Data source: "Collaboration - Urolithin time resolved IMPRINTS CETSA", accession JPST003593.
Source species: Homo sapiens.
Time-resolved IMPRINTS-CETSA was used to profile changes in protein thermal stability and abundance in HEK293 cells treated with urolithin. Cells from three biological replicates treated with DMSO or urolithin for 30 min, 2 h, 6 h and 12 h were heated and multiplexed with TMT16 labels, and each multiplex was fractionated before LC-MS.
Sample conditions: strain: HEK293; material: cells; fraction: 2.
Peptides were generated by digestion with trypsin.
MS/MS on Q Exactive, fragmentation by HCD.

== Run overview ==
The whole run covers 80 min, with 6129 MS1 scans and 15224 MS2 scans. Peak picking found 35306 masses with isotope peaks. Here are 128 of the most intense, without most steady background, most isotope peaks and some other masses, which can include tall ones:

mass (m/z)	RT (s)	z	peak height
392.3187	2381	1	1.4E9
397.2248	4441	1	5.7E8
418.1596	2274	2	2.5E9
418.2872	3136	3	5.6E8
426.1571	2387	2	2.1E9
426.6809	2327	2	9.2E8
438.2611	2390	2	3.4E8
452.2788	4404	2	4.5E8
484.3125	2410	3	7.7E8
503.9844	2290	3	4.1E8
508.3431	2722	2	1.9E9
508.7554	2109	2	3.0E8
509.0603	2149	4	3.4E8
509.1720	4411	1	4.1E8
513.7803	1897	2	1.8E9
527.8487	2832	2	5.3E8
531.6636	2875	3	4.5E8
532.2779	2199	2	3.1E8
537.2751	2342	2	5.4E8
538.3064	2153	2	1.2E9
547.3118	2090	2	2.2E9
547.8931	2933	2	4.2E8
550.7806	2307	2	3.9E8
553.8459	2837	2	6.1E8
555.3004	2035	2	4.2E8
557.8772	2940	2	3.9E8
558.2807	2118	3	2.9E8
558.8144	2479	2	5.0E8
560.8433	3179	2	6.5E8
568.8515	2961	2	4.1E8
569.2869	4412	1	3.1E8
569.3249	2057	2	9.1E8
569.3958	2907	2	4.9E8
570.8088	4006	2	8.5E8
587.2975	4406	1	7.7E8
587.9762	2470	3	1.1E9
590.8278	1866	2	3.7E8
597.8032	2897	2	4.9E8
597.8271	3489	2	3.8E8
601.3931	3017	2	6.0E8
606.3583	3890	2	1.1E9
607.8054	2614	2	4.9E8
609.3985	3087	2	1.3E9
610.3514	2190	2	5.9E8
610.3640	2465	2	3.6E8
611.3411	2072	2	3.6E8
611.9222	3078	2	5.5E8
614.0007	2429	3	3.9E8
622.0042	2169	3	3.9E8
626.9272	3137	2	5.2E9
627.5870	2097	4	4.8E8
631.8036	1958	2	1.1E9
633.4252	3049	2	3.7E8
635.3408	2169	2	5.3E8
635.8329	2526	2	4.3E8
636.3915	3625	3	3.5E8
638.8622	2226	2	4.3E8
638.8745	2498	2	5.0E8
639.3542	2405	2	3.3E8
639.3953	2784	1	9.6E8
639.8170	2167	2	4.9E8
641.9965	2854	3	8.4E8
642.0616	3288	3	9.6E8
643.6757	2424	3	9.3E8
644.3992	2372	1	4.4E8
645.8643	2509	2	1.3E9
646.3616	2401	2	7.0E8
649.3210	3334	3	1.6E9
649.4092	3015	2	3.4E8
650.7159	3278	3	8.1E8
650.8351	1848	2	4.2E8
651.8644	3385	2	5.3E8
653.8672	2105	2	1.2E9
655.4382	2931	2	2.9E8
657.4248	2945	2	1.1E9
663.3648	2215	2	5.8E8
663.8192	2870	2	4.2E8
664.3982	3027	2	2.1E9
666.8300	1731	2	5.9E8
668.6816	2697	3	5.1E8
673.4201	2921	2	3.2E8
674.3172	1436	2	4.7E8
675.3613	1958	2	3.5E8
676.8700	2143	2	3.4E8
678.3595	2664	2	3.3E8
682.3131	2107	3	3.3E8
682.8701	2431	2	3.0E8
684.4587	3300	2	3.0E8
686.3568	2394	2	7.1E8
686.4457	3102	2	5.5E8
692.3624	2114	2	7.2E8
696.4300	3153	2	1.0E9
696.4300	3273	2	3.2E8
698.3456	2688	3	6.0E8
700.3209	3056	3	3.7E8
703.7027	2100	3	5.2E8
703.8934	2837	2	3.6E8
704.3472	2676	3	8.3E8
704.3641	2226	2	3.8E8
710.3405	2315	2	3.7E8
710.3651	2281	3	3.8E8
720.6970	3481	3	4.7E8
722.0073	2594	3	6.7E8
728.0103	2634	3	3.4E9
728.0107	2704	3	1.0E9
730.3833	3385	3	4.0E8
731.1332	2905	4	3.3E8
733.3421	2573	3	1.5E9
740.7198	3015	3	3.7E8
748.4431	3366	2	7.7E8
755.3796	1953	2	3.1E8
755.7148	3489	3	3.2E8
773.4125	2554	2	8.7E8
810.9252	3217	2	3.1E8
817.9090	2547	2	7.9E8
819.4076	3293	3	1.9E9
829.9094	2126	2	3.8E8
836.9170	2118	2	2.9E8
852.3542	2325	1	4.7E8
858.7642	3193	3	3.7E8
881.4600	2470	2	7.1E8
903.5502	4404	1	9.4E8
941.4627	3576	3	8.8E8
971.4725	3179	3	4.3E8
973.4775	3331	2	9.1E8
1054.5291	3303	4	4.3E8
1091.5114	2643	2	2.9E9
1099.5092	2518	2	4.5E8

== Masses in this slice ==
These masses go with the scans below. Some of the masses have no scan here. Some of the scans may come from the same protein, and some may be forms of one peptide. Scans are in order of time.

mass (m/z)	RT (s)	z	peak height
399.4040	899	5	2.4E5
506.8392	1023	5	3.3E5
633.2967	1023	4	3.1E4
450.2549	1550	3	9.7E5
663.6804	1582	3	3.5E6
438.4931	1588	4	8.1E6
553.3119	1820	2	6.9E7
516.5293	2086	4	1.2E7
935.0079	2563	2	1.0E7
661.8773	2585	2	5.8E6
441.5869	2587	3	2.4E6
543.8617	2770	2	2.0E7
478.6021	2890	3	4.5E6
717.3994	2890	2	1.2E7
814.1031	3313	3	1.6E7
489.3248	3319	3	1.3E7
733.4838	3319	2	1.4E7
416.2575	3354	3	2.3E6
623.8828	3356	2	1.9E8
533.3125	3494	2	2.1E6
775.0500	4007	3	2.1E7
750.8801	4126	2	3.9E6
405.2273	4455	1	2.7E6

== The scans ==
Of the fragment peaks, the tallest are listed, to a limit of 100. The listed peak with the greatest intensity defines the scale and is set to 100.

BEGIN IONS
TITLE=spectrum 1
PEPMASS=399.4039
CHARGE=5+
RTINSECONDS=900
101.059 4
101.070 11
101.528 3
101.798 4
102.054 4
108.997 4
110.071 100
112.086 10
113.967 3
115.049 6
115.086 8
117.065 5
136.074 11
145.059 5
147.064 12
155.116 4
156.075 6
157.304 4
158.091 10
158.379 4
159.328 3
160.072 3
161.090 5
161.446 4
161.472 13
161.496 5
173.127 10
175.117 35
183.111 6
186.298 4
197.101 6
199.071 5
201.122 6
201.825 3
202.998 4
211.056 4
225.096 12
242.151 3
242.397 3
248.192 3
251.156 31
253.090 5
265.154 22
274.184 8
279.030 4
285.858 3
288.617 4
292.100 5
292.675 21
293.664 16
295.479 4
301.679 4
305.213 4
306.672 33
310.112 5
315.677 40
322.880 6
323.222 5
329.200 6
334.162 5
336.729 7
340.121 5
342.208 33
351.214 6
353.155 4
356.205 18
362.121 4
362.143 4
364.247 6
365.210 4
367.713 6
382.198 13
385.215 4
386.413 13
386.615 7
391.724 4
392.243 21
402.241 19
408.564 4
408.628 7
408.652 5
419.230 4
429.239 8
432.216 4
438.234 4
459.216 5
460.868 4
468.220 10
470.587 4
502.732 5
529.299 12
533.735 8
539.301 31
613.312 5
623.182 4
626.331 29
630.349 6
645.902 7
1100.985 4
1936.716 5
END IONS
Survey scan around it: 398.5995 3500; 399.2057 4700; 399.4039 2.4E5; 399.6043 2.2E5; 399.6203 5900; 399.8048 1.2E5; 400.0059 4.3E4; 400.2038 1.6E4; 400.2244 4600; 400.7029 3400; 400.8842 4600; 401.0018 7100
Leading candidate: (+304.21)-SHTVAGGGSGDHSHQVR
Assignment confidence: 99%
Competing matches: nothing close
Peak labels: 110.07 [H immonium], 315.68 [b3++], 175.12 [y1], 306.67 [b3-H2O++], 539.30 [y4], 626.33 [y5], 265.15 [b2++], 392.24 [b1], 402.24 [y3], 356.21 [b4-H2O++], 382.20 [y6++], 225.10 [internal HS], 529.30 [b2], 101.07 [Q immonium], 112.09 [R-NH3 immonium], 468.22 [y8++], 173.13 [internal TV-CO], 158.09 [y1-NH3], 274.18 [y2], 429.24 [b6++], 115.05 [internal GG], 630.35 [b3], 201.12 [internal TV], 197.10 [internal HS-CO], 183.11 [internal TV-H2O], 364.25 [a1], 310.11 [internal GDH], 117.07 [internal GS-CO], 459.22 [y8-H2O++], 145.06 [internal GS], 253.09 [internal DH], 340.12 [internal DHS], 502.73 [y9-H2O++], 385.22 [y3-NH3], 305.21 [tag ion], 391.72 [b5-H2O++], 365.21 [b4++], 353.16 [internal SHQ]

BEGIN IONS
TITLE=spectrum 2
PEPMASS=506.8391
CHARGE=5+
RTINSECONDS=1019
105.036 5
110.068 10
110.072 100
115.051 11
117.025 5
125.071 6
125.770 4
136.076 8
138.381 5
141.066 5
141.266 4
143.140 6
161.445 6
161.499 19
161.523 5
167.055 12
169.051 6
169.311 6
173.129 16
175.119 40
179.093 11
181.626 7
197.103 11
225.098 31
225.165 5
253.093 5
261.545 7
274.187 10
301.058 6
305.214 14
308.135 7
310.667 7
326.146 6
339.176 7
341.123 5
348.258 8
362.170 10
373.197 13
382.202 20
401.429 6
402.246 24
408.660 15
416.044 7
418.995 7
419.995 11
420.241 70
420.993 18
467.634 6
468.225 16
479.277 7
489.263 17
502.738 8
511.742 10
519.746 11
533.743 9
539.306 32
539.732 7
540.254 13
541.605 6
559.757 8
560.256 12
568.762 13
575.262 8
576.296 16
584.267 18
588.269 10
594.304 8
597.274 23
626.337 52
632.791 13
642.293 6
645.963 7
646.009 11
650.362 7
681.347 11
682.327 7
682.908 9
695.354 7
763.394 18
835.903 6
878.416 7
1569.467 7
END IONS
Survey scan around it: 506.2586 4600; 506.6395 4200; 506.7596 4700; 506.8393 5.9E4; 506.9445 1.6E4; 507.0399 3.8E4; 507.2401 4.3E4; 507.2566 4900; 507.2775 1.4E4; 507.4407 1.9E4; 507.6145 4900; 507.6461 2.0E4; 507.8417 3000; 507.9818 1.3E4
Compared with scan 1, the neutral mass is about 537.18 Da heavier. The peaks in common include scan 1's y1, y2, y3, y4, y5, y6++ and y8++. Moved by the same mass, divided by the ion's charge: scan 1's b2++ to 533.74 (b7++ here), b3++ to 584.27 (b8++ here).
Leading candidate: (+304.21)-DSSTM(+15.99)SHTVAGGGSGDHSHQVR
Assignment confidence: 99%
Competing matches: nothing close
Peak labels: 110.07 [H immonium], 420.24 [b1], 626.34 [y5], 175.12 [y1], 539.31 [y4], 225.10 [internal SH], 402.25 [y3], 597.27 [y12++], 382.20 [y6++], 763.39 [y6], 584.27 [b8++], 489.26 [b2-H2O], 468.23 [y8++], 576.30 [b3-H2O], 305.21 [tag ion], 373.20 [y6-H2O++], 632.79 [y13++], 568.76 [y11++], 540.25 [y10++], 115.05 [internal GG], 197.10 [internal SH-CO], 588.27 [y12-H2O++], 274.19 [y2], 511.74 [y9++], 533.74 [b7++], 559.76 [y11-H2O++], 575.26 [b8-H2O++], 594.30 [b3], 502.74 [y9-H2O++], 479.28 [a2], 682.33 [y14++], 695.35 [b4], 308.14 [internal SHT-H2O], 878.42 [y7], 326.15 [internal SHT], 253.09 [internal DH]

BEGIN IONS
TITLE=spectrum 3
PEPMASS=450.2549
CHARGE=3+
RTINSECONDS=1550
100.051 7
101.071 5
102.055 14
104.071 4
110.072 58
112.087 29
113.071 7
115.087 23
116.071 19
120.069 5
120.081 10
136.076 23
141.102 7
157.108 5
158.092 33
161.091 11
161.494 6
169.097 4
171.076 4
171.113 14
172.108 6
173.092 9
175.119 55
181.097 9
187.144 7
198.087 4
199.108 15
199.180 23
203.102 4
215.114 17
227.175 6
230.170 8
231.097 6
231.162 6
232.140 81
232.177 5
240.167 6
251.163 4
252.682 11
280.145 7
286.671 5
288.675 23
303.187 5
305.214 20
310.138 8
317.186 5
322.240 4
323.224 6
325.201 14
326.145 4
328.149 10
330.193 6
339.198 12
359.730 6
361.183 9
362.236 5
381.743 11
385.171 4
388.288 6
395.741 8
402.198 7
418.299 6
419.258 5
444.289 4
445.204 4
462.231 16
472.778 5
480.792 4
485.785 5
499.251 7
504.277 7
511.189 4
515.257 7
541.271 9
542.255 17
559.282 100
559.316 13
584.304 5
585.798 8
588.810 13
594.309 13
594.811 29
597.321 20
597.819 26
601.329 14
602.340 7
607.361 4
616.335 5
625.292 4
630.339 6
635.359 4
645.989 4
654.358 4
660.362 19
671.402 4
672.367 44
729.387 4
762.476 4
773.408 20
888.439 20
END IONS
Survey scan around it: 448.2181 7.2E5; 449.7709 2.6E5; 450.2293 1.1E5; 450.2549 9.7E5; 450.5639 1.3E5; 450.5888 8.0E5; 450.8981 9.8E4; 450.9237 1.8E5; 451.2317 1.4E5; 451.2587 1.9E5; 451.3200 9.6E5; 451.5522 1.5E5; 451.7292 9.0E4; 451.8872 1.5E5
Leading candidate: (+304.21)-RDTIPTEGR
Assignment confidence: 99%
Competing matches: nothing close
Peak labels: 559.28 [y5], 232.14 [y2], 175.12 [y1], 672.37 [y6], 158.09 [y1-NH3], 112.09 [R-NH3 immonium], 288.68 [b2++], 305.21 [tag ion], 888.44 [y8], 773.41 [y7], 660.36 [b3-NH3], 542.26 [y5-NH3], 215.11 [y2-NH3], 462.23 [y4], 199.11 [internal PT], 102.06 [E immonium], 171.11 [internal PT-CO], 559.32 [b7++], 339.20 [b3++], 328.15 [internal PTE], 541.27 [y5-H2O], 181.10 [y3++], 361.18 [y3], 310.14 [internal PTE-H2O], 395.74 [b4++], 280.15 [y5++], 231.16 [b1++], 231.10 [internal TE], 330.19 [b3-H2O++], 157.11 [y1-H2O], 485.79 [b6-H2O++], 385.17 [internal PTEG], 445.20 [y4-NH3], 654.36 [y6-H2O], 203.10 [internal TE-CO]

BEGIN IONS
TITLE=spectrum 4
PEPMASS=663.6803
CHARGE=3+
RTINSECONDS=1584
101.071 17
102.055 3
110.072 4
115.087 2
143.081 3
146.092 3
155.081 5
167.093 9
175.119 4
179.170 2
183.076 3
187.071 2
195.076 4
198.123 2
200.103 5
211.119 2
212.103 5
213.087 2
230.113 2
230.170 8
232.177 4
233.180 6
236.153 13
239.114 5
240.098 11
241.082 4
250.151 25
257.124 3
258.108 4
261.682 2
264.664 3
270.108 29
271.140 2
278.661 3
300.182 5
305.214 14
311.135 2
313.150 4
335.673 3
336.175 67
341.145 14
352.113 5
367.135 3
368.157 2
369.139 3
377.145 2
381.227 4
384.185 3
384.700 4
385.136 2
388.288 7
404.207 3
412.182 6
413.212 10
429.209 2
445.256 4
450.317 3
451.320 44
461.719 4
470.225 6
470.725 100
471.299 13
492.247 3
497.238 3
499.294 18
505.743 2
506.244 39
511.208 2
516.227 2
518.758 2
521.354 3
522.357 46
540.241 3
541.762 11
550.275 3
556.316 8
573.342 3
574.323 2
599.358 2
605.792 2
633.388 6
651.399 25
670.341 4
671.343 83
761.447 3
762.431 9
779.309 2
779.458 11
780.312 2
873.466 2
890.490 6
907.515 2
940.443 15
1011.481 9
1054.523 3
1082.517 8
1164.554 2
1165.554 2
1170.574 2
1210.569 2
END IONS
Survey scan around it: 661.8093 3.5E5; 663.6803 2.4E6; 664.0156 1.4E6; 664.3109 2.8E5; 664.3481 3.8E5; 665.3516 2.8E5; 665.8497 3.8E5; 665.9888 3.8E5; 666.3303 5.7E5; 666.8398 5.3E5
Leading candidate: (+304.21)-H(+57.02)GDPGDAAQQEAK(+304.21)
Assignment confidence: 90%
Competing matches: nothing close
Peak labels: 470.73 [b6++], 671.34 [b3], 336.18 [b3++], 522.36 [y2], 451.32 [y1], 506.24 [b7++], 270.11 [internal GDP], 250.15 [b1++], 651.40 [y3], 499.29 [b1], 101.07 [Q immonium], 940.44 [b6], 305.21 [tag ion], 341.15 [internal PGDA], 471.30 [a1], 779.46 [y4], 541.76 [b8++], 240.10 [internal QE-H2O], 413.21 [b5++], 762.43 [y4-NH3], 1011.48 [b7], 1082.52 [b8], 556.32 [b2], 890.49 [y5-NH3], 633.39 [y3-H2O], 412.18 [internal PGDAA], 200.10 [internal AQ], 155.08 [internal PG], 110.07 [H immonium], 381.23 [y4-H2O++], 258.11 [internal QE], 384.70 [b4++], 445.26 [y5-H2O++], 461.72 [b6-H2O++], 404.21 [b5-H2O++], 278.66 [b2++], 540.24 [internal PGDAAQ], 761.45 [y4-H2O], 143.08 [internal AA], 102.06 [E immonium], 1054.52 [a8], 257.12 [internal QQ], 497.24 [b7-H2O++], 907.52 [y5], 115.09 [internal AA-CO], 213.09 [internal DP], 605.79 [b9++], 385.14 [internal DPGD], 271.14 [internal AAQ], 1210.57 [b9], 261.68 [y2++], 187.07 [internal DA], 230.11 [internal QE-CO]

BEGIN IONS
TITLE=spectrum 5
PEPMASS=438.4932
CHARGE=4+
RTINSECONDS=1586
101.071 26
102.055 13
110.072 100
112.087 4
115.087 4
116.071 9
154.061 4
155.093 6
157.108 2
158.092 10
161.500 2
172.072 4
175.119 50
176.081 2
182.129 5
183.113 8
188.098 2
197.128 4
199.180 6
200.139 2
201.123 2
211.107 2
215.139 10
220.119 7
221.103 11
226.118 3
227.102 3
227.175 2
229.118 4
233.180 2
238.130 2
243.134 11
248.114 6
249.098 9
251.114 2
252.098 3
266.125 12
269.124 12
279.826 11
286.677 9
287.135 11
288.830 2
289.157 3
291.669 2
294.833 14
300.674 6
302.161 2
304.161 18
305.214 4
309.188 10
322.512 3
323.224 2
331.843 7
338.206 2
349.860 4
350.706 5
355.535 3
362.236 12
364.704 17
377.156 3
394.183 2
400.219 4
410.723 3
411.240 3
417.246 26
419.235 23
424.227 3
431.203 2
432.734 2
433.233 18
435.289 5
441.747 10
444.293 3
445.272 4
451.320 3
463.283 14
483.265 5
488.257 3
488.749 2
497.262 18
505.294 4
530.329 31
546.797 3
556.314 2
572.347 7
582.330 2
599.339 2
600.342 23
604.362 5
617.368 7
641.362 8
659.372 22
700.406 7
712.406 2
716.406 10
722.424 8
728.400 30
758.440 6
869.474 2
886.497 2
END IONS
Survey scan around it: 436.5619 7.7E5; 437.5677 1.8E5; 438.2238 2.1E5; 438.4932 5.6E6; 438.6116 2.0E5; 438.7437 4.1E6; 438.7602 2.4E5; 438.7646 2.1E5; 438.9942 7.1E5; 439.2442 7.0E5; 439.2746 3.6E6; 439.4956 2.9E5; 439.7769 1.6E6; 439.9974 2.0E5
Leading candidate: (+304.21)-GTHQHQVELIER
Assignment confidence: 99%
Competing matches: nothing close
Peak labels: 110.07 [H immonium], 175.12 [y1], 530.33 [y4], 728.40 [b4], 417.25 [y3], 101.07 [Q immonium], 600.34 [b3], 659.37 [y5], 304.16 [y2], 433.23 [b5++], 497.26 [b6++], 364.70 [b4++], 463.28 [b2], 102.06 [E immonium], 266.13 [internal HQ], 362.24 [b1], 243.13 [internal EL], 287.14 [y2-NH3], 215.14 [internal EL-CO], 158.09 [y1-NH3], 641.36 [y5-H2O], 572.35 [a3], 700.41 [a4], 331.84 [b6+++], 199.18 [internal LI-CO], 300.67 [b3++], 758.44 [y6], 483.27 [b10+++], 435.29 [a2], 400.22 [y3-NH3], 112.09 [R-NH3 immonium], 229.12 [internal VE], 305.21 [tag ion], 445.27 [b2-H2O], 289.16 [b5+++], 546.80 [b7++], 488.26 [b6-H2O++], 424.23 [b5-H2O++], 582.33 [b3-H2O], 211.11 [internal VE-H2O], 238.13 [internal HQ-CO], 886.50 [y7], 488.75 [b6-NH3++], 291.67 [b3-H2O++], 201.12 [internal VE-CO], 157.11 [y1-H2O], 869.47 [y7-NH3], 227.18 [internal LI], 394.18 [internal QHQ]

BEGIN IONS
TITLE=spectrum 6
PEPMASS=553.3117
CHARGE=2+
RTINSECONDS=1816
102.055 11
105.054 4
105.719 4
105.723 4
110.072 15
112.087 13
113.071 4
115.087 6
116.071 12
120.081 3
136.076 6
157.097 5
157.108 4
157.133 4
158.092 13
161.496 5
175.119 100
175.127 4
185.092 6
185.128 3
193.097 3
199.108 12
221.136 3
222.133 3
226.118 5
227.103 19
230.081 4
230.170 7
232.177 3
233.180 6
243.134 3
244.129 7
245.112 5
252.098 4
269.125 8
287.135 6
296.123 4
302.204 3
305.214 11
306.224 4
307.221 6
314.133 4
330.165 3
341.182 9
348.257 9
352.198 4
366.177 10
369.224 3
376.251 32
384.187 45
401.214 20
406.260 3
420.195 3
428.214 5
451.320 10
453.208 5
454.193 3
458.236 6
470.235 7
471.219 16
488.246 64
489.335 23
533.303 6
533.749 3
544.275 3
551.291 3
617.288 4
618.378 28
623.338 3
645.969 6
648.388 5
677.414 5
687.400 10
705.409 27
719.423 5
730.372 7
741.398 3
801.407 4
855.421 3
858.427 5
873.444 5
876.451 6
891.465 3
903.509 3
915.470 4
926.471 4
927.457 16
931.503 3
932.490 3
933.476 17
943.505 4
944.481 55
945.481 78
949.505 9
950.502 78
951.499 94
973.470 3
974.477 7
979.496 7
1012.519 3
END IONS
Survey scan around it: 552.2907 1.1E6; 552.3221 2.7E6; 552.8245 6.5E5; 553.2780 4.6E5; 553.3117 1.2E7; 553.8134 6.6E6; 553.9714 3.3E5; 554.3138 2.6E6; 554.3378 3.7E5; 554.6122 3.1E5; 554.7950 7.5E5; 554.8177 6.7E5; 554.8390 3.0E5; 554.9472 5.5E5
Leading candidate: (+304.21)-ALESPER
Assignment confidence: 95%
Competing matches: nothing close
Peak labels: 175.12 [y1], 488.25 [y4], 384.19 [y3-NH3], 376.25 [b1], 618.38 [b3], 705.41 [b4], 489.34 [b2], 401.21 [y3], 471.22 [y4-NH3], 112.09 [R-NH3 immonium], 158.09 [y1-NH3], 102.06 [E immonium], 305.21 [tag ion], 687.40 [b4-H2O], 348.26 [a1], 730.37 [y6], 470.24 [y4-H2O], 287.14 [y2-NH3], 677.41 [a4], 157.11 [y1-H2O], 314.13 [internal ESP], 296.12 [internal ESP-H2O], 617.29 [y5], 330.17 [internal LES], 903.51 [a6], 931.50 [b6]

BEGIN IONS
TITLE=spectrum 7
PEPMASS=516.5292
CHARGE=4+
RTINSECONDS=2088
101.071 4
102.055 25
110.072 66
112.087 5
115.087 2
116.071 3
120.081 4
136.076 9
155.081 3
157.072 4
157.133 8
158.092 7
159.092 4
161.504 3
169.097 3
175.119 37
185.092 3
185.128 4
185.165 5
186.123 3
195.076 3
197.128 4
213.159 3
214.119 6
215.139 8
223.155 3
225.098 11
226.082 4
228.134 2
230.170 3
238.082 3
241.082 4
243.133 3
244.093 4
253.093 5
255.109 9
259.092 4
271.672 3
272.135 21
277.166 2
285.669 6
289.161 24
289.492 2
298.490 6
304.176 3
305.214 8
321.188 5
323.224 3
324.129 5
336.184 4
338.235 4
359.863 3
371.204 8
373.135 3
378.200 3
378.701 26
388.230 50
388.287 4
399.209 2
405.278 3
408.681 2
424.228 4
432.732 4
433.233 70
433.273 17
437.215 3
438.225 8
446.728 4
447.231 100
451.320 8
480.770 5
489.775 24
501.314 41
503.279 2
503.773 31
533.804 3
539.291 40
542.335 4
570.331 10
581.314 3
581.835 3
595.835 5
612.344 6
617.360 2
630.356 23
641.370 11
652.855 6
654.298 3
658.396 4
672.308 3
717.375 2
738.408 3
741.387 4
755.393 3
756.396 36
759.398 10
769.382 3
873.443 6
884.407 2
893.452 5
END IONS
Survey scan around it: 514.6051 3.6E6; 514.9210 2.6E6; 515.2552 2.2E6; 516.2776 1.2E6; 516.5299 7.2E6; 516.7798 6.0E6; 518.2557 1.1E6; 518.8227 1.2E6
Leading candidate: (+304.21)-QHADHLALNEEIVNR
Assignment confidence: 99%
Competing matches: nothing close
Peak labels: 447.23 [b5++], 110.07 [H immonium], 388.23 [y3], 501.31 [y4], 539.29 [b7++], 175.12 [y1], 756.40 [b4], 503.77 [b6++], 378.70 [b4++], 102.06 [E immonium], 289.16 [y2], 630.36 [y5], 272.14 [y2-NH3], 433.27 [b1], 225.10 [internal DH-CO], 641.37 [b3], 759.40 [y6], 570.33 [b2], 438.23 [b5-H2O++], 305.21 [tag ion], 215.14 [internal EI-CO], 157.13 [internal LA-CO], 371.20 [y3-NH3], 158.09 [y1-NH3], 298.49 [b5+++], 285.67 [b2++], 652.86 [b9++], 873.44 [y7], 214.12 [internal VN], 612.34 [y5-H2O], 324.13 [internal HAD], 185.17 [internal IV-CO], 253.09 [internal DH], 112.09 [R-NH3 immonium], 321.19 [b3++], 893.45 [b5], 595.84 [b8++], 244.09 [internal NE], 241.08 [internal EE-H2O], 336.18 [b6+++], 542.34 [a2], 741.39 [y6-H2O], 259.09 [internal EE], 226.08 [internal NE-H2O], 101.07 [Q immonium], 185.13 [internal LA], 359.86 [b7+++], 373.14 [internal NEE], 243.13 [internal EI], 405.28 [a1], 186.12 [internal VN-CO], 437.22 [internal ADHL], 213.16 [internal IV], 228.13 [internal LN], 717.38 [b10++]

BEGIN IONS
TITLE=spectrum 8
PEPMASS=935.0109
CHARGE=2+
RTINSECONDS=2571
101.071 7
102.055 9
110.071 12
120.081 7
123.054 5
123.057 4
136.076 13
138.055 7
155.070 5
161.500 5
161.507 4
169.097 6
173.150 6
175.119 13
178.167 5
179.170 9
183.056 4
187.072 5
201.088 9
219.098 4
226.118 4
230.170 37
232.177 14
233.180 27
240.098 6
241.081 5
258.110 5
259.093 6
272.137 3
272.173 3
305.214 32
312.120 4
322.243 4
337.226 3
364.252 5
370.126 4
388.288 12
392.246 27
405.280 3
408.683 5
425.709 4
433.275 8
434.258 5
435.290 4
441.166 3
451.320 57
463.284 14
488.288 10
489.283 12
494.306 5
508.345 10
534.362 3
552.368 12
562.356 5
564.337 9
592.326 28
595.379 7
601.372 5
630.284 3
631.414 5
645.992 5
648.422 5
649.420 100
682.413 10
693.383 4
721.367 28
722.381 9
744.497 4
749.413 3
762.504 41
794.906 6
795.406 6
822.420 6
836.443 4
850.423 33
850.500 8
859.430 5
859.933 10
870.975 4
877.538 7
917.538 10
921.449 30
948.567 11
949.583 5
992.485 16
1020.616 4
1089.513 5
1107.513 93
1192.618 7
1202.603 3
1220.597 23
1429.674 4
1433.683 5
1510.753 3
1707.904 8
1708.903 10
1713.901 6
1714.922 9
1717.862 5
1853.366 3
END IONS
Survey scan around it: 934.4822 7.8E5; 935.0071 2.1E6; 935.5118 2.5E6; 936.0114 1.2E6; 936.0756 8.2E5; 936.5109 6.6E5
Leading candidate: (+304.21)-SAEEEAADLPTK(+304.21)
Assignment confidence: 99%
Competing matches: nothing close
Peak labels: 649.42 [y3], 1107.51 [b8], 451.32 [y1], 762.50 [y4], 305.21 [tag ion], 921.45 [b6], 592.33 [b3], 721.37 [b4], 392.25 [b1], 1220.60 [b9], 992.49 [b7], 463.28 [b2], 552.37 [y2], 948.57 [y6], 564.34 [a3], 102.06 [E immonium], 201.09 [internal AE], 877.54 [y5], 259.09 [internal EE], 364.25 [a1], 187.07 [internal AD], 631.41 [y3-H2O], 258.11 [internal AAD], 241.08 [internal EE-H2O], 744.50 [y4-H2O], 435.29 [a2], 534.36 [y2-H2O]

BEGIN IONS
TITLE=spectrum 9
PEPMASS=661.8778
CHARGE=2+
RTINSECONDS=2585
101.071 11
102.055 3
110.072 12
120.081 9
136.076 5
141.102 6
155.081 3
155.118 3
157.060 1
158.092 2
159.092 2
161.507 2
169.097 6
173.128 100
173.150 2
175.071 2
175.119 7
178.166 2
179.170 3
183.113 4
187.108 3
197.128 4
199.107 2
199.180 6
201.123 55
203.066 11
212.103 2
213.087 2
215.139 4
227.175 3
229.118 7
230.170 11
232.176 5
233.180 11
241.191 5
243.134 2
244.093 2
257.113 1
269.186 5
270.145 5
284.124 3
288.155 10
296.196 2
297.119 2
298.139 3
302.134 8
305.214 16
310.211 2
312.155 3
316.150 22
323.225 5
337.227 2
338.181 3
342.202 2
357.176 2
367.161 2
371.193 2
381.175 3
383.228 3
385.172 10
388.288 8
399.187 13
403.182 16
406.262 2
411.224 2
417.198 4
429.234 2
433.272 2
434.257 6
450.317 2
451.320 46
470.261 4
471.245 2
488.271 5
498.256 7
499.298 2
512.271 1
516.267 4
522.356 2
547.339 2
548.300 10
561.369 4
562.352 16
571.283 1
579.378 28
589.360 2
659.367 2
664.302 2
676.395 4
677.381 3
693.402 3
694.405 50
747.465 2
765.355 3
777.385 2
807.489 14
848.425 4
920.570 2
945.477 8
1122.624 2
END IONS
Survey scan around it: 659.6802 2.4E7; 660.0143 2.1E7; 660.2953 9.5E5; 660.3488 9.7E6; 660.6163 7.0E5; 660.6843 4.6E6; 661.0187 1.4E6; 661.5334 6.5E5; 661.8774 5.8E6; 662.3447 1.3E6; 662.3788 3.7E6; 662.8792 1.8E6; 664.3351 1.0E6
Leading candidate: TVSDLIDQK(+304.21)
Assignment confidence: 99%
Competing matches: nothing close
Peak labels: 173.13 [a2], 201.12 [b2], 694.41 [y3], 451.32 [y1], 579.38 [y2], 316.15 [internal SDL], 305.21 [tag ion], 403.18 [b4], 562.35 [y2-NH3], 807.49 [y4], 101.07 [Q immonium], 203.07 [internal SD], 288.16 [b3], 385.17 [b4-H2O], 302.13 [internal VSD], 229.12 [internal DL], 498.26 [b5-H2O], 199.18 [internal LI-CO], 169.10 [internal VS-H2O], 270.15 [b3-H2O], 488.27 [a5], 516.27 [b5], 183.11 [b2-H2O], 470.26 [internal LIDQ], 676.40 [y3-H2O], 561.37 [y2-H2O], 677.38 [y3-NH3], 187.11 [internal VS], 227.18 [internal LI], 298.14 [internal SDL-H2O], 284.12 [internal VSD-H2O], 429.23 [internal SDLI], 920.57 [y5], 175.07 [internal SD-CO], 342.20 [internal DLI], 1122.62 [y7], 357.18 [internal IDQ], 244.09 [internal DQ]

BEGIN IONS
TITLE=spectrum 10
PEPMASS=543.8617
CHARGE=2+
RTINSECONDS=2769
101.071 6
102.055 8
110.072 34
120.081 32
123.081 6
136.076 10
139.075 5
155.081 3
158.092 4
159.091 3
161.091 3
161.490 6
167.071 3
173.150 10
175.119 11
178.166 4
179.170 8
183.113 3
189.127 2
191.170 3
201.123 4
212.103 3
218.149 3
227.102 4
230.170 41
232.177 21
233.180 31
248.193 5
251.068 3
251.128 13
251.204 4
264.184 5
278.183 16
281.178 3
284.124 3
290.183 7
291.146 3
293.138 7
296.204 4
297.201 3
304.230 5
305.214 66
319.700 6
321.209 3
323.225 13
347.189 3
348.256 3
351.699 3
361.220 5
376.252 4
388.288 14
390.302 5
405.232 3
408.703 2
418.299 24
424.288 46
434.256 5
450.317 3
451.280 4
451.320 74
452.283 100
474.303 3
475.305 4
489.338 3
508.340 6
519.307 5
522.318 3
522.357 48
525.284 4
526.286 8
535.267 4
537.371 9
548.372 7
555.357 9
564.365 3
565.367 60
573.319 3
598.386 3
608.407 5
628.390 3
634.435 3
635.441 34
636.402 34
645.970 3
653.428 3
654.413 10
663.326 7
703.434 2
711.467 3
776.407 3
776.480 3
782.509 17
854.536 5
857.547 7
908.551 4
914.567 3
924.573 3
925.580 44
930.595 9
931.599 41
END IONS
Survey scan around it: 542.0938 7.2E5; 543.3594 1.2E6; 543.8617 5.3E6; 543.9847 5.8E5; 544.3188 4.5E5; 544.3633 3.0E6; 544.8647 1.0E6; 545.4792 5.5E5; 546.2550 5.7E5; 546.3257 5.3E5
Leading candidate: no peptide assigned

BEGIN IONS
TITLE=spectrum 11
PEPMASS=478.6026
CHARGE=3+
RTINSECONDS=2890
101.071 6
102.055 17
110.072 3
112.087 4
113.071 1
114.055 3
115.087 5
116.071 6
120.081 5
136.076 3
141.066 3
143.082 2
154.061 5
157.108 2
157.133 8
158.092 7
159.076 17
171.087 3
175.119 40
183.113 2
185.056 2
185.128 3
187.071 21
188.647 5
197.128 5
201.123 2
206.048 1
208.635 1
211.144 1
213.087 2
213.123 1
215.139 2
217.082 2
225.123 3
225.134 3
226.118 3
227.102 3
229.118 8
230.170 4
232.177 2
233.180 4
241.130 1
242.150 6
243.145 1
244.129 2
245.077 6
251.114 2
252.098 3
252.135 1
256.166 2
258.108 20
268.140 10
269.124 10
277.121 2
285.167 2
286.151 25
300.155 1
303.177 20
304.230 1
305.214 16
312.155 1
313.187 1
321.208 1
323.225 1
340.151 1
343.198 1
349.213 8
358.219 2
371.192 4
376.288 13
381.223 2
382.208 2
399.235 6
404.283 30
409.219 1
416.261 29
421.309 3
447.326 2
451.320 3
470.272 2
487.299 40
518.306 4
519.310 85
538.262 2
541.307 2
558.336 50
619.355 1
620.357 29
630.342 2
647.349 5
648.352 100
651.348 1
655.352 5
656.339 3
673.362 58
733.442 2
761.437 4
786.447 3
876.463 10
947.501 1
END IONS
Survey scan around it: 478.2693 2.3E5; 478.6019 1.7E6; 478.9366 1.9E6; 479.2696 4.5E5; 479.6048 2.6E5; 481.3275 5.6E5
Leading candidate: (+304.21)-VDEIDAAIQR
Assignment confidence: 99%
Competing matches: nothing close
Peak labels: 648.35 [b3], 519.31 [b2], 673.36 [y6], 558.34 [y5], 175.12 [y1], 487.30 [y4], 404.28 [b1], 620.36 [a3], 416.26 [y3], 286.15 [y2-NH3], 187.07 [internal DA], 258.11 [internal DAA], 303.18 [y2], 102.06 [E immonium], 159.08 [internal DA-CO], 305.21 [tag ion], 376.29 [a1], 876.46 [b5], 229.12 [internal ID], 157.13 [internal AI-CO], 158.09 [y1-NH3], 242.15 [internal IQ], 101.07 [Q immonium], 399.24 [y3-NH3], 245.08 [internal DE], 115.09 [internal AA-CO], 655.35 [y6-H2O], 112.09 [R-NH3 immonium], 371.19 [internal IDAA], 761.44 [b4], 656.34 [y6-NH3], 185.13 [internal AI], 786.45 [y7], 470.27 [y4-NH3], 733.44 [a4], 143.08 [internal AA], 217.08 [internal DE-CO], 157.11 [y1-H2O], 201.12 [internal ID-CO], 630.34 [b3-H2O], 541.31 [y5-NH3], 285.17 [y2-H2O], 256.17 [internal AAI], 300.16 [internal IDA], 208.64 [y3++], 313.19 [internal AIQ], 947.50 [b6]

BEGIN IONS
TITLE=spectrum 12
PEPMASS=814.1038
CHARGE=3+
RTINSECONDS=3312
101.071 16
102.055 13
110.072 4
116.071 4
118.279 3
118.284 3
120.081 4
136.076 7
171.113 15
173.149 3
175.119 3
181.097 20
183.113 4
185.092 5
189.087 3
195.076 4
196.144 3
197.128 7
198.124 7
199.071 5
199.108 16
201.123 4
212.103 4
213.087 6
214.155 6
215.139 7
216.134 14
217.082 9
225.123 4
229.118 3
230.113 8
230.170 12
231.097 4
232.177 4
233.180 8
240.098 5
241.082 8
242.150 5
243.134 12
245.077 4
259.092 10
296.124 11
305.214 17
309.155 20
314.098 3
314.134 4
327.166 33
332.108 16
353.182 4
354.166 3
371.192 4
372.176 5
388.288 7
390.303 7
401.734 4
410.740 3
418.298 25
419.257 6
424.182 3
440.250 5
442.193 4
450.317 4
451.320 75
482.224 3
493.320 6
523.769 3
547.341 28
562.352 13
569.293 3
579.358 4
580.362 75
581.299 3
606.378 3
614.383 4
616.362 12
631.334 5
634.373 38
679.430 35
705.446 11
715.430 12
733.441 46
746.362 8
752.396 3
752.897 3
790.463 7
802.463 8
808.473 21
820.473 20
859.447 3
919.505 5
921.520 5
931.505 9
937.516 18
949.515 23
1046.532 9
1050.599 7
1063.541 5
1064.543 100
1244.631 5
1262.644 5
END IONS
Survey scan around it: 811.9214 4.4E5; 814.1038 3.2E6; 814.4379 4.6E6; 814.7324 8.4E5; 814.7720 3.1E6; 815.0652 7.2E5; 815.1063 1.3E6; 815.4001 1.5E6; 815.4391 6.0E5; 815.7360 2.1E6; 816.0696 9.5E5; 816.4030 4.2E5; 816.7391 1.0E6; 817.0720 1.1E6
Leading candidate: (+304.21)-LESVSEDPTQLEEVEK(+304.21)
Assignment confidence: 99%
Competing matches: nothing close
Peak labels: 1064.54 [b7], 451.32 [y1], 580.36 [y2], 733.44 [b4], 634.37 [b3], 679.43 [y3], 327.17 [internal PTQ], 547.34 [b2], 418.30 [b1], 949.52 [b6], 808.47 [y4], 309.16 [internal PTQ-H2O], 820.47 [b5], 181.10 [internal PT-H2O], 937.52 [y5], 305.21 [tag ion], 199.11 [internal PT], 101.07 [Q immonium], 332.11 [internal SED], 171.11 [internal PT-CO], 562.35 [y2-H2O], 102.06 [E immonium], 715.43 [b4-H2O], 243.13 [internal LE], 616.36 [b3-H2O], 296.12 [internal DPT-H2O], 705.45 [a4], 259.09 [internal EE], 217.08 [internal ES], 1046.53 [b7-H2O], 931.51 [b6-H2O], 802.46 [b5-H2O], 230.11 [internal TQ], 241.08 [internal EE-H2O], 1050.60 [y6], 390.30 [a1], 215.14 [internal LE-CO], 790.46 [y4-H2O], 213.09 [internal DP], 214.16 [internal QL-CO], 185.09 [internal DP-CO], 919.51 [y5-H2O], 199.07 [internal ES-H2O], 440.25 [internal PTQL], 921.52 [a6], 242.15 [internal QL], 1262.64 [b9], 372.18 [internal LEE], 1244.63 [b9-H2O], 245.08 [internal ED], 442.19 [internal DPTQ], 371.19 [internal QLE], 314.13 [internal DPT], 353.18 [internal QLE-H2O], 201.12 [internal EV-CO], 225.12 [internal LE-H2O], 212.10 [internal TQ-H2O], 231.10 [internal EE-CO], 314.10 [internal SED-H2O], 569.29 [internal PTQLE], 354.17 [internal LEE-H2O], 606.38 [a3], 229.12 [internal EV], 189.09 [internal ES-CO]

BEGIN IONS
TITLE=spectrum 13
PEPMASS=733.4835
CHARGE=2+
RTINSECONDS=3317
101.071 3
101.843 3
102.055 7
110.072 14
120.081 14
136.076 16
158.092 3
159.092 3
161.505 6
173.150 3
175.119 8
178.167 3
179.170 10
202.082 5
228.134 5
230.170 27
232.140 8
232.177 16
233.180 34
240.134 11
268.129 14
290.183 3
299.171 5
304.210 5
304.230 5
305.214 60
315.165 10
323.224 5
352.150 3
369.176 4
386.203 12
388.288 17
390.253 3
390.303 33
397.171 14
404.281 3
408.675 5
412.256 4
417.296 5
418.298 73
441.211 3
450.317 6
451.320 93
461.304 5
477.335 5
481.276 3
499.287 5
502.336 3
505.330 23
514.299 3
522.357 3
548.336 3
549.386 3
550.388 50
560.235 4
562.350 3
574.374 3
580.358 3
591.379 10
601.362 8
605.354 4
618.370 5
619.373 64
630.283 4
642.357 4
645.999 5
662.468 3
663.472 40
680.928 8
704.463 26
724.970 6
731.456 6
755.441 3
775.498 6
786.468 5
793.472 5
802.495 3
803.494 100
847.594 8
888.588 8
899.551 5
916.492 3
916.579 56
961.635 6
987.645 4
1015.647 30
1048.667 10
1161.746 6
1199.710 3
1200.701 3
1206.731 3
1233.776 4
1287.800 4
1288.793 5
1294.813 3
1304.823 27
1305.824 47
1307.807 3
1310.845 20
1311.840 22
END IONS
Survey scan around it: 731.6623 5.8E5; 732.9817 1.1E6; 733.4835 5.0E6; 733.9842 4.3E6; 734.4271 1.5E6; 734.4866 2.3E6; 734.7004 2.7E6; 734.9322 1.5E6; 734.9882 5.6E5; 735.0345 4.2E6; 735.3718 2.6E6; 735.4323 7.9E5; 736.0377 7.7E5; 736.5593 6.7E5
Leading candidate: (+304.21)-LSNLALVK(+304.21)
Assignment confidence: 98%
Competing matches: nothing close
Peak labels: 803.49 [b5], 451.32 [y1], 418.30 [b1], 619.37 [b3], 305.21 [tag ion], 916.58 [b6], 550.39 [y2], 663.47 [y3], 390.30 [a1], 1015.65 [b7], 505.33 [b2], 386.20 [internal SNLA], 591.38 [a3], 1048.67 [y7], 315.17 [internal SNL], 888.59 [a6], 847.59 [y5], 601.36 [b3-H2O], 724.97 [p-NH3++], 961.64 [y6], 775.50 [a5], 202.08 [internal SN], 786.47 [b5-NH3], 299.17 [internal NLA], 477.34 [a2], 228.13 [internal NL], 899.55 [b6-NH3], 412.26 [internal NLAL]

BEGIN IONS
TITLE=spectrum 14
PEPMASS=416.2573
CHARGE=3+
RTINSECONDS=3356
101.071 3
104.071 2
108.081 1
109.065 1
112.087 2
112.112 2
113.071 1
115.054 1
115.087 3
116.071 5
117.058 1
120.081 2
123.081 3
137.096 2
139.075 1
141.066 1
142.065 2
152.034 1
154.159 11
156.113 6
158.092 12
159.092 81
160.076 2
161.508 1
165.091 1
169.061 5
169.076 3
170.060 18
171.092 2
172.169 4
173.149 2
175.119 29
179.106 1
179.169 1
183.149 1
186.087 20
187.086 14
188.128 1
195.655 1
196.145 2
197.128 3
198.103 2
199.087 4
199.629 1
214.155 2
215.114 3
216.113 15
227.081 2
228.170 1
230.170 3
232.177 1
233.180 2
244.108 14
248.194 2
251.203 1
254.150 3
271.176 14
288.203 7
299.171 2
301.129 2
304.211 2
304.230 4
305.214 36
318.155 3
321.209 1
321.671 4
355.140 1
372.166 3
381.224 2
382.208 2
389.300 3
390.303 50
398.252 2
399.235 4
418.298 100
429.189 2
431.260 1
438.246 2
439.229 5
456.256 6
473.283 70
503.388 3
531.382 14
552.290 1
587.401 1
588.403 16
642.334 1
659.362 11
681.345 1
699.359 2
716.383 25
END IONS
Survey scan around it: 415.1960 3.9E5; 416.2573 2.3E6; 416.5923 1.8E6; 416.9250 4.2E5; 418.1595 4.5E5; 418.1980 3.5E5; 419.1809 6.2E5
Leading candidate: (+304.21)-LIGWGQIR
Assignment confidence: 98%
Competing matches: nothing close
Peak labels: 418.30 [b1], 159.09 [W immonium], 473.28 [y4], 390.30 [a1], 305.21 [tag ion], 175.12 [y1], 716.38 [y6], 186.09 [internal GQ], 588.40 [b3], 216.11 [internal GW-CO], 271.18 [y2-NH3], 244.11 [internal GW], 531.38 [b2], 158.09 [y1-NH3], 659.36 [y5], 288.20 [y2], 456.26 [y4-NH3], 399.24 [y3-NH3], 321.67 [y5-NH3++], 503.39 [a2], 101.07 [Q immonium], 372.17 [internal WGQ], 699.36 [y6-NH3], 299.17 [internal GQI], 112.09 [R-NH3 immonium], 429.19 [internal GWGQ], 398.25 [y3-H2O], 301.13 [internal GWG], 642.33 [y5-NH3]

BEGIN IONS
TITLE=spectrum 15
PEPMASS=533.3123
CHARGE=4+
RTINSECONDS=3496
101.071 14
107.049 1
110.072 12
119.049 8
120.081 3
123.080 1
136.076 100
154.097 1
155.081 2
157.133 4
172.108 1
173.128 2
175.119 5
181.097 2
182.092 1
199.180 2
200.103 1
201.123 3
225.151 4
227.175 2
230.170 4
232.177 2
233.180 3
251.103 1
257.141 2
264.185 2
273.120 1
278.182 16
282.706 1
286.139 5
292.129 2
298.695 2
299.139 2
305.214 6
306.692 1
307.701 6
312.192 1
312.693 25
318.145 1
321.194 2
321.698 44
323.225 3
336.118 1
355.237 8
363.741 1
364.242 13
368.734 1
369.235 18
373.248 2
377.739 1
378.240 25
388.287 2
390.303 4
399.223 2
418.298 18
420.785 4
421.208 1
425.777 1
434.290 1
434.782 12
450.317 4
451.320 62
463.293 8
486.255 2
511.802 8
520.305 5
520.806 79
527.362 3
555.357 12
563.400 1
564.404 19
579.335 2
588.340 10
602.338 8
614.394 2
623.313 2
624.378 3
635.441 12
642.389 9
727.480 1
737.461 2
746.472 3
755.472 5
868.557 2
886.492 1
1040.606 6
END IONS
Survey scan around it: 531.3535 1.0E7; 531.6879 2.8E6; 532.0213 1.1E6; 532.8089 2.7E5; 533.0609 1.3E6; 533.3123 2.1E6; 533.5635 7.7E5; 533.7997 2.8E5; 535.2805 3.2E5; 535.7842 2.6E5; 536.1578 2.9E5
Leading candidate: (+304.21)-LHSLLGDYYQAIK(+304.21) with an M+1 precursor
Assignment confidence: 99%
Competing matches: nothing close
Peak labels: 136.08 [Y immonium], 520.81 [b7++], 451.32 [y1], 321.70 [b3++], 378.24 [b4++], 312.69 [b3-H2O++], 564.40 [y2], 369.24 [b4-H2O++], 418.30 [b1], 278.18 [b2++], 101.07 [Q immonium], 635.44 [y3], 434.78 [b5++], 110.07 [H immonium], 555.36 [b2], 642.39 [b3], 602.34 [b8++], 463.29 [b6++], 511.80 [b7-H2O++], 305.21 [tag ion], 1040.61 [b7], 755.47 [b4], 286.14 [internal LGD], 390.30 [a1], 624.38 [b3-H2O], 746.47 [y4-NH3], 527.36 [a2], 201.12 [internal SL], 292.13 [internal YQ], 868.56 [b5], 399.22 [internal LLGD], 199.18 [internal LL-CO], 614.39 [a3], 737.46 [b4-H2O], 173.13 [internal SL-CO], 227.18 [internal LL], 282.71 [y2++], 727.48 [a4], 172.11 [internal QA-CO], 425.78 [b5-H2O++], 200.10 [internal QA], 336.12 [internal GDY], 434.29 [y1-NH3]

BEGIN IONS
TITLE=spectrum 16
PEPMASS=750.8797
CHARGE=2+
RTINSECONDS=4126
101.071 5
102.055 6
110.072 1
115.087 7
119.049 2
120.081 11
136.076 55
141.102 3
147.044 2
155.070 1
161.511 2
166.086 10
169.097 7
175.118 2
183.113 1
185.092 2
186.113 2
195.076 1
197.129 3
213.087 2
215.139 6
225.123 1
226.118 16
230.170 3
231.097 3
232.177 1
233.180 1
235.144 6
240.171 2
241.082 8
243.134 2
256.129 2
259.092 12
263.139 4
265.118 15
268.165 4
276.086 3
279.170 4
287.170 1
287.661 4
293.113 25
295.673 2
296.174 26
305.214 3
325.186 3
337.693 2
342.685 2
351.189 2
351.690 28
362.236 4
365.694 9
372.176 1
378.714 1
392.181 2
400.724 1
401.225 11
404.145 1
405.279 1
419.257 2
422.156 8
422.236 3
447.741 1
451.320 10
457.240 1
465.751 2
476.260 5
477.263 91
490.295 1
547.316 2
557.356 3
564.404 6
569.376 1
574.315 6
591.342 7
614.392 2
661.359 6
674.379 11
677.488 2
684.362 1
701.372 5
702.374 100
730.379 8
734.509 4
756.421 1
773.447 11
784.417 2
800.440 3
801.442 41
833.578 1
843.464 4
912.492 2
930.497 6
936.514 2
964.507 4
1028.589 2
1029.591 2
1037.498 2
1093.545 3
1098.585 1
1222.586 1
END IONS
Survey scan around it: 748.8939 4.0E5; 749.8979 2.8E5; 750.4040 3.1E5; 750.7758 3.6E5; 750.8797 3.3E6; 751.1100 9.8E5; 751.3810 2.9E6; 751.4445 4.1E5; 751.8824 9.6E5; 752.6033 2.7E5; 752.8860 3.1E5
Leading candidate: (+304.21)-GDPQVYEELF
Assignment confidence: 99%
Competing matches: nothing close
Peak labels: 702.37 [b4], 477.26 [b2], 136.08 [Y immonium], 801.44 [b5], 293.11 [internal YE], 226.12 [internal PQ], 265.12 [internal YE-CO], 259.09 [internal EE], 773.45 [a5], 120.08 [F immonium], 674.38 [a4], 166.09 [y1], 241.08 [internal EE-H2O], 422.16 [internal YEE], 574.32 [b3], 102.06 [E immonium], 215.14 [internal EL-CO], 235.14 [internal VY-CO], 101.07 [Q immonium], 263.14 [internal VY], 279.17 [y2], 964.51 [b6], 362.24 [b1], 305.21 [tag ion], 1093.55 [b7], 231.10 [internal EE-CO], 325.19 [internal PQV], 784.42 [b5-NH3], 392.18 [internal VYE], 243.13 [internal EL], 936.51 [a6], 213.09 [internal DP], 185.09 [internal DP-CO], 372.18 [internal EEL], 404.15 [internal YEE-H2O], 1222.59 [b8], 225.12 [internal EL-H2O], 684.36 [b4-H2O]

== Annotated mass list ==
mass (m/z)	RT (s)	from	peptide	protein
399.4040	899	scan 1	(+304.21)-SHTVAGGGSGDHSHQVR	PRKCI
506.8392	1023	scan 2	(+304.21)-DSSTM(+15.99)SHTVAGGGSGDHSHQVR	PRKCI
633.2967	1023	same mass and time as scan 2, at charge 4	(+304.21)-DSSTM(+15.99)SHTVAGGGSGDHSHQVR	PRKCI
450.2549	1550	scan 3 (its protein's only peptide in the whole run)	(+304.21)-RDTIPTEGR	APC (rests on one peptide)
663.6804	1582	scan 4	(+304.21)-H(+57.02)GDPGDAAQQEAK(+304.21)	PDCD5
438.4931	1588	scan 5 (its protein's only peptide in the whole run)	(+304.21)-GTHQHQVELIER	RNF20 (rests on one peptide)
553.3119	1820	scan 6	(+304.21)-ALESPER	PGK1
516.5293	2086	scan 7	(+304.21)-QHADHLALNEEIVNR	a variant or close relative of MACF1
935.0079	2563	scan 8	(+304.21)-SAEEEAADLPTK(+304.21)	PCNP
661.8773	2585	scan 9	TVSDLIDQK(+304.21)	EIF3L
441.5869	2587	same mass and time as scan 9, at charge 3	TVSDLIDQK(+304.21)	EIF3L
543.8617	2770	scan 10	unknown	-
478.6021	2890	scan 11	(+304.21)-VDEIDAAIQR	MACF1
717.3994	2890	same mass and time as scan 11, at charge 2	(+304.21)-VDEIDAAIQR	MACF1
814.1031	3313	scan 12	(+304.21)-LESVSEDPTQLEEVEK(+304.21)	SCYL1
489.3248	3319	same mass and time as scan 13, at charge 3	(+304.21)-LSNLALVK(+304.21)	PDCD5
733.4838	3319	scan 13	(+304.21)-LSNLALVK(+304.21)	PDCD5
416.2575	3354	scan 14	(+304.21)-LIGWGQIR	EIF2S3B (or a close relative)
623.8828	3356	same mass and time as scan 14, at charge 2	(+304.21)-LIGWGQIR	EIF2S3B (or a close relative)
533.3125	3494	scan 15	(+304.21)-LHSLLGDYYQAIK(+304.21) with an M+1 precursor	EIF3L
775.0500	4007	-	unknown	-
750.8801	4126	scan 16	(+304.21)-GDPQVYEELF	EIF3L
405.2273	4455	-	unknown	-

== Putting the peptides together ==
- Scans 1 and 2: 2 peptides of Protein kinase C iota type (PRKCI, P41743). These scans cover residues 6-27 of its 596 residues.
- Scans 4 and 13: 2 peptides of Programmed cell death protein 5 (PDCD5, O14737). These scans cover residues 21-33 and 56-63 of its 125 residues.
- Scans 7 and 11: 2 peptides of Microtubule-actin cross-linking factor 1, isoforms 1/2/3/4/5 (MACF1, Q9UPN3) or of its close relatives.
- Scans 9, 15 and 16: 3 peptides of Eukaryotic translation initiation factor 3 subunit L (EIF3L, Q9Y262). These scans cover residues 62-70, 280-292 and 404-413 of its 564 residues.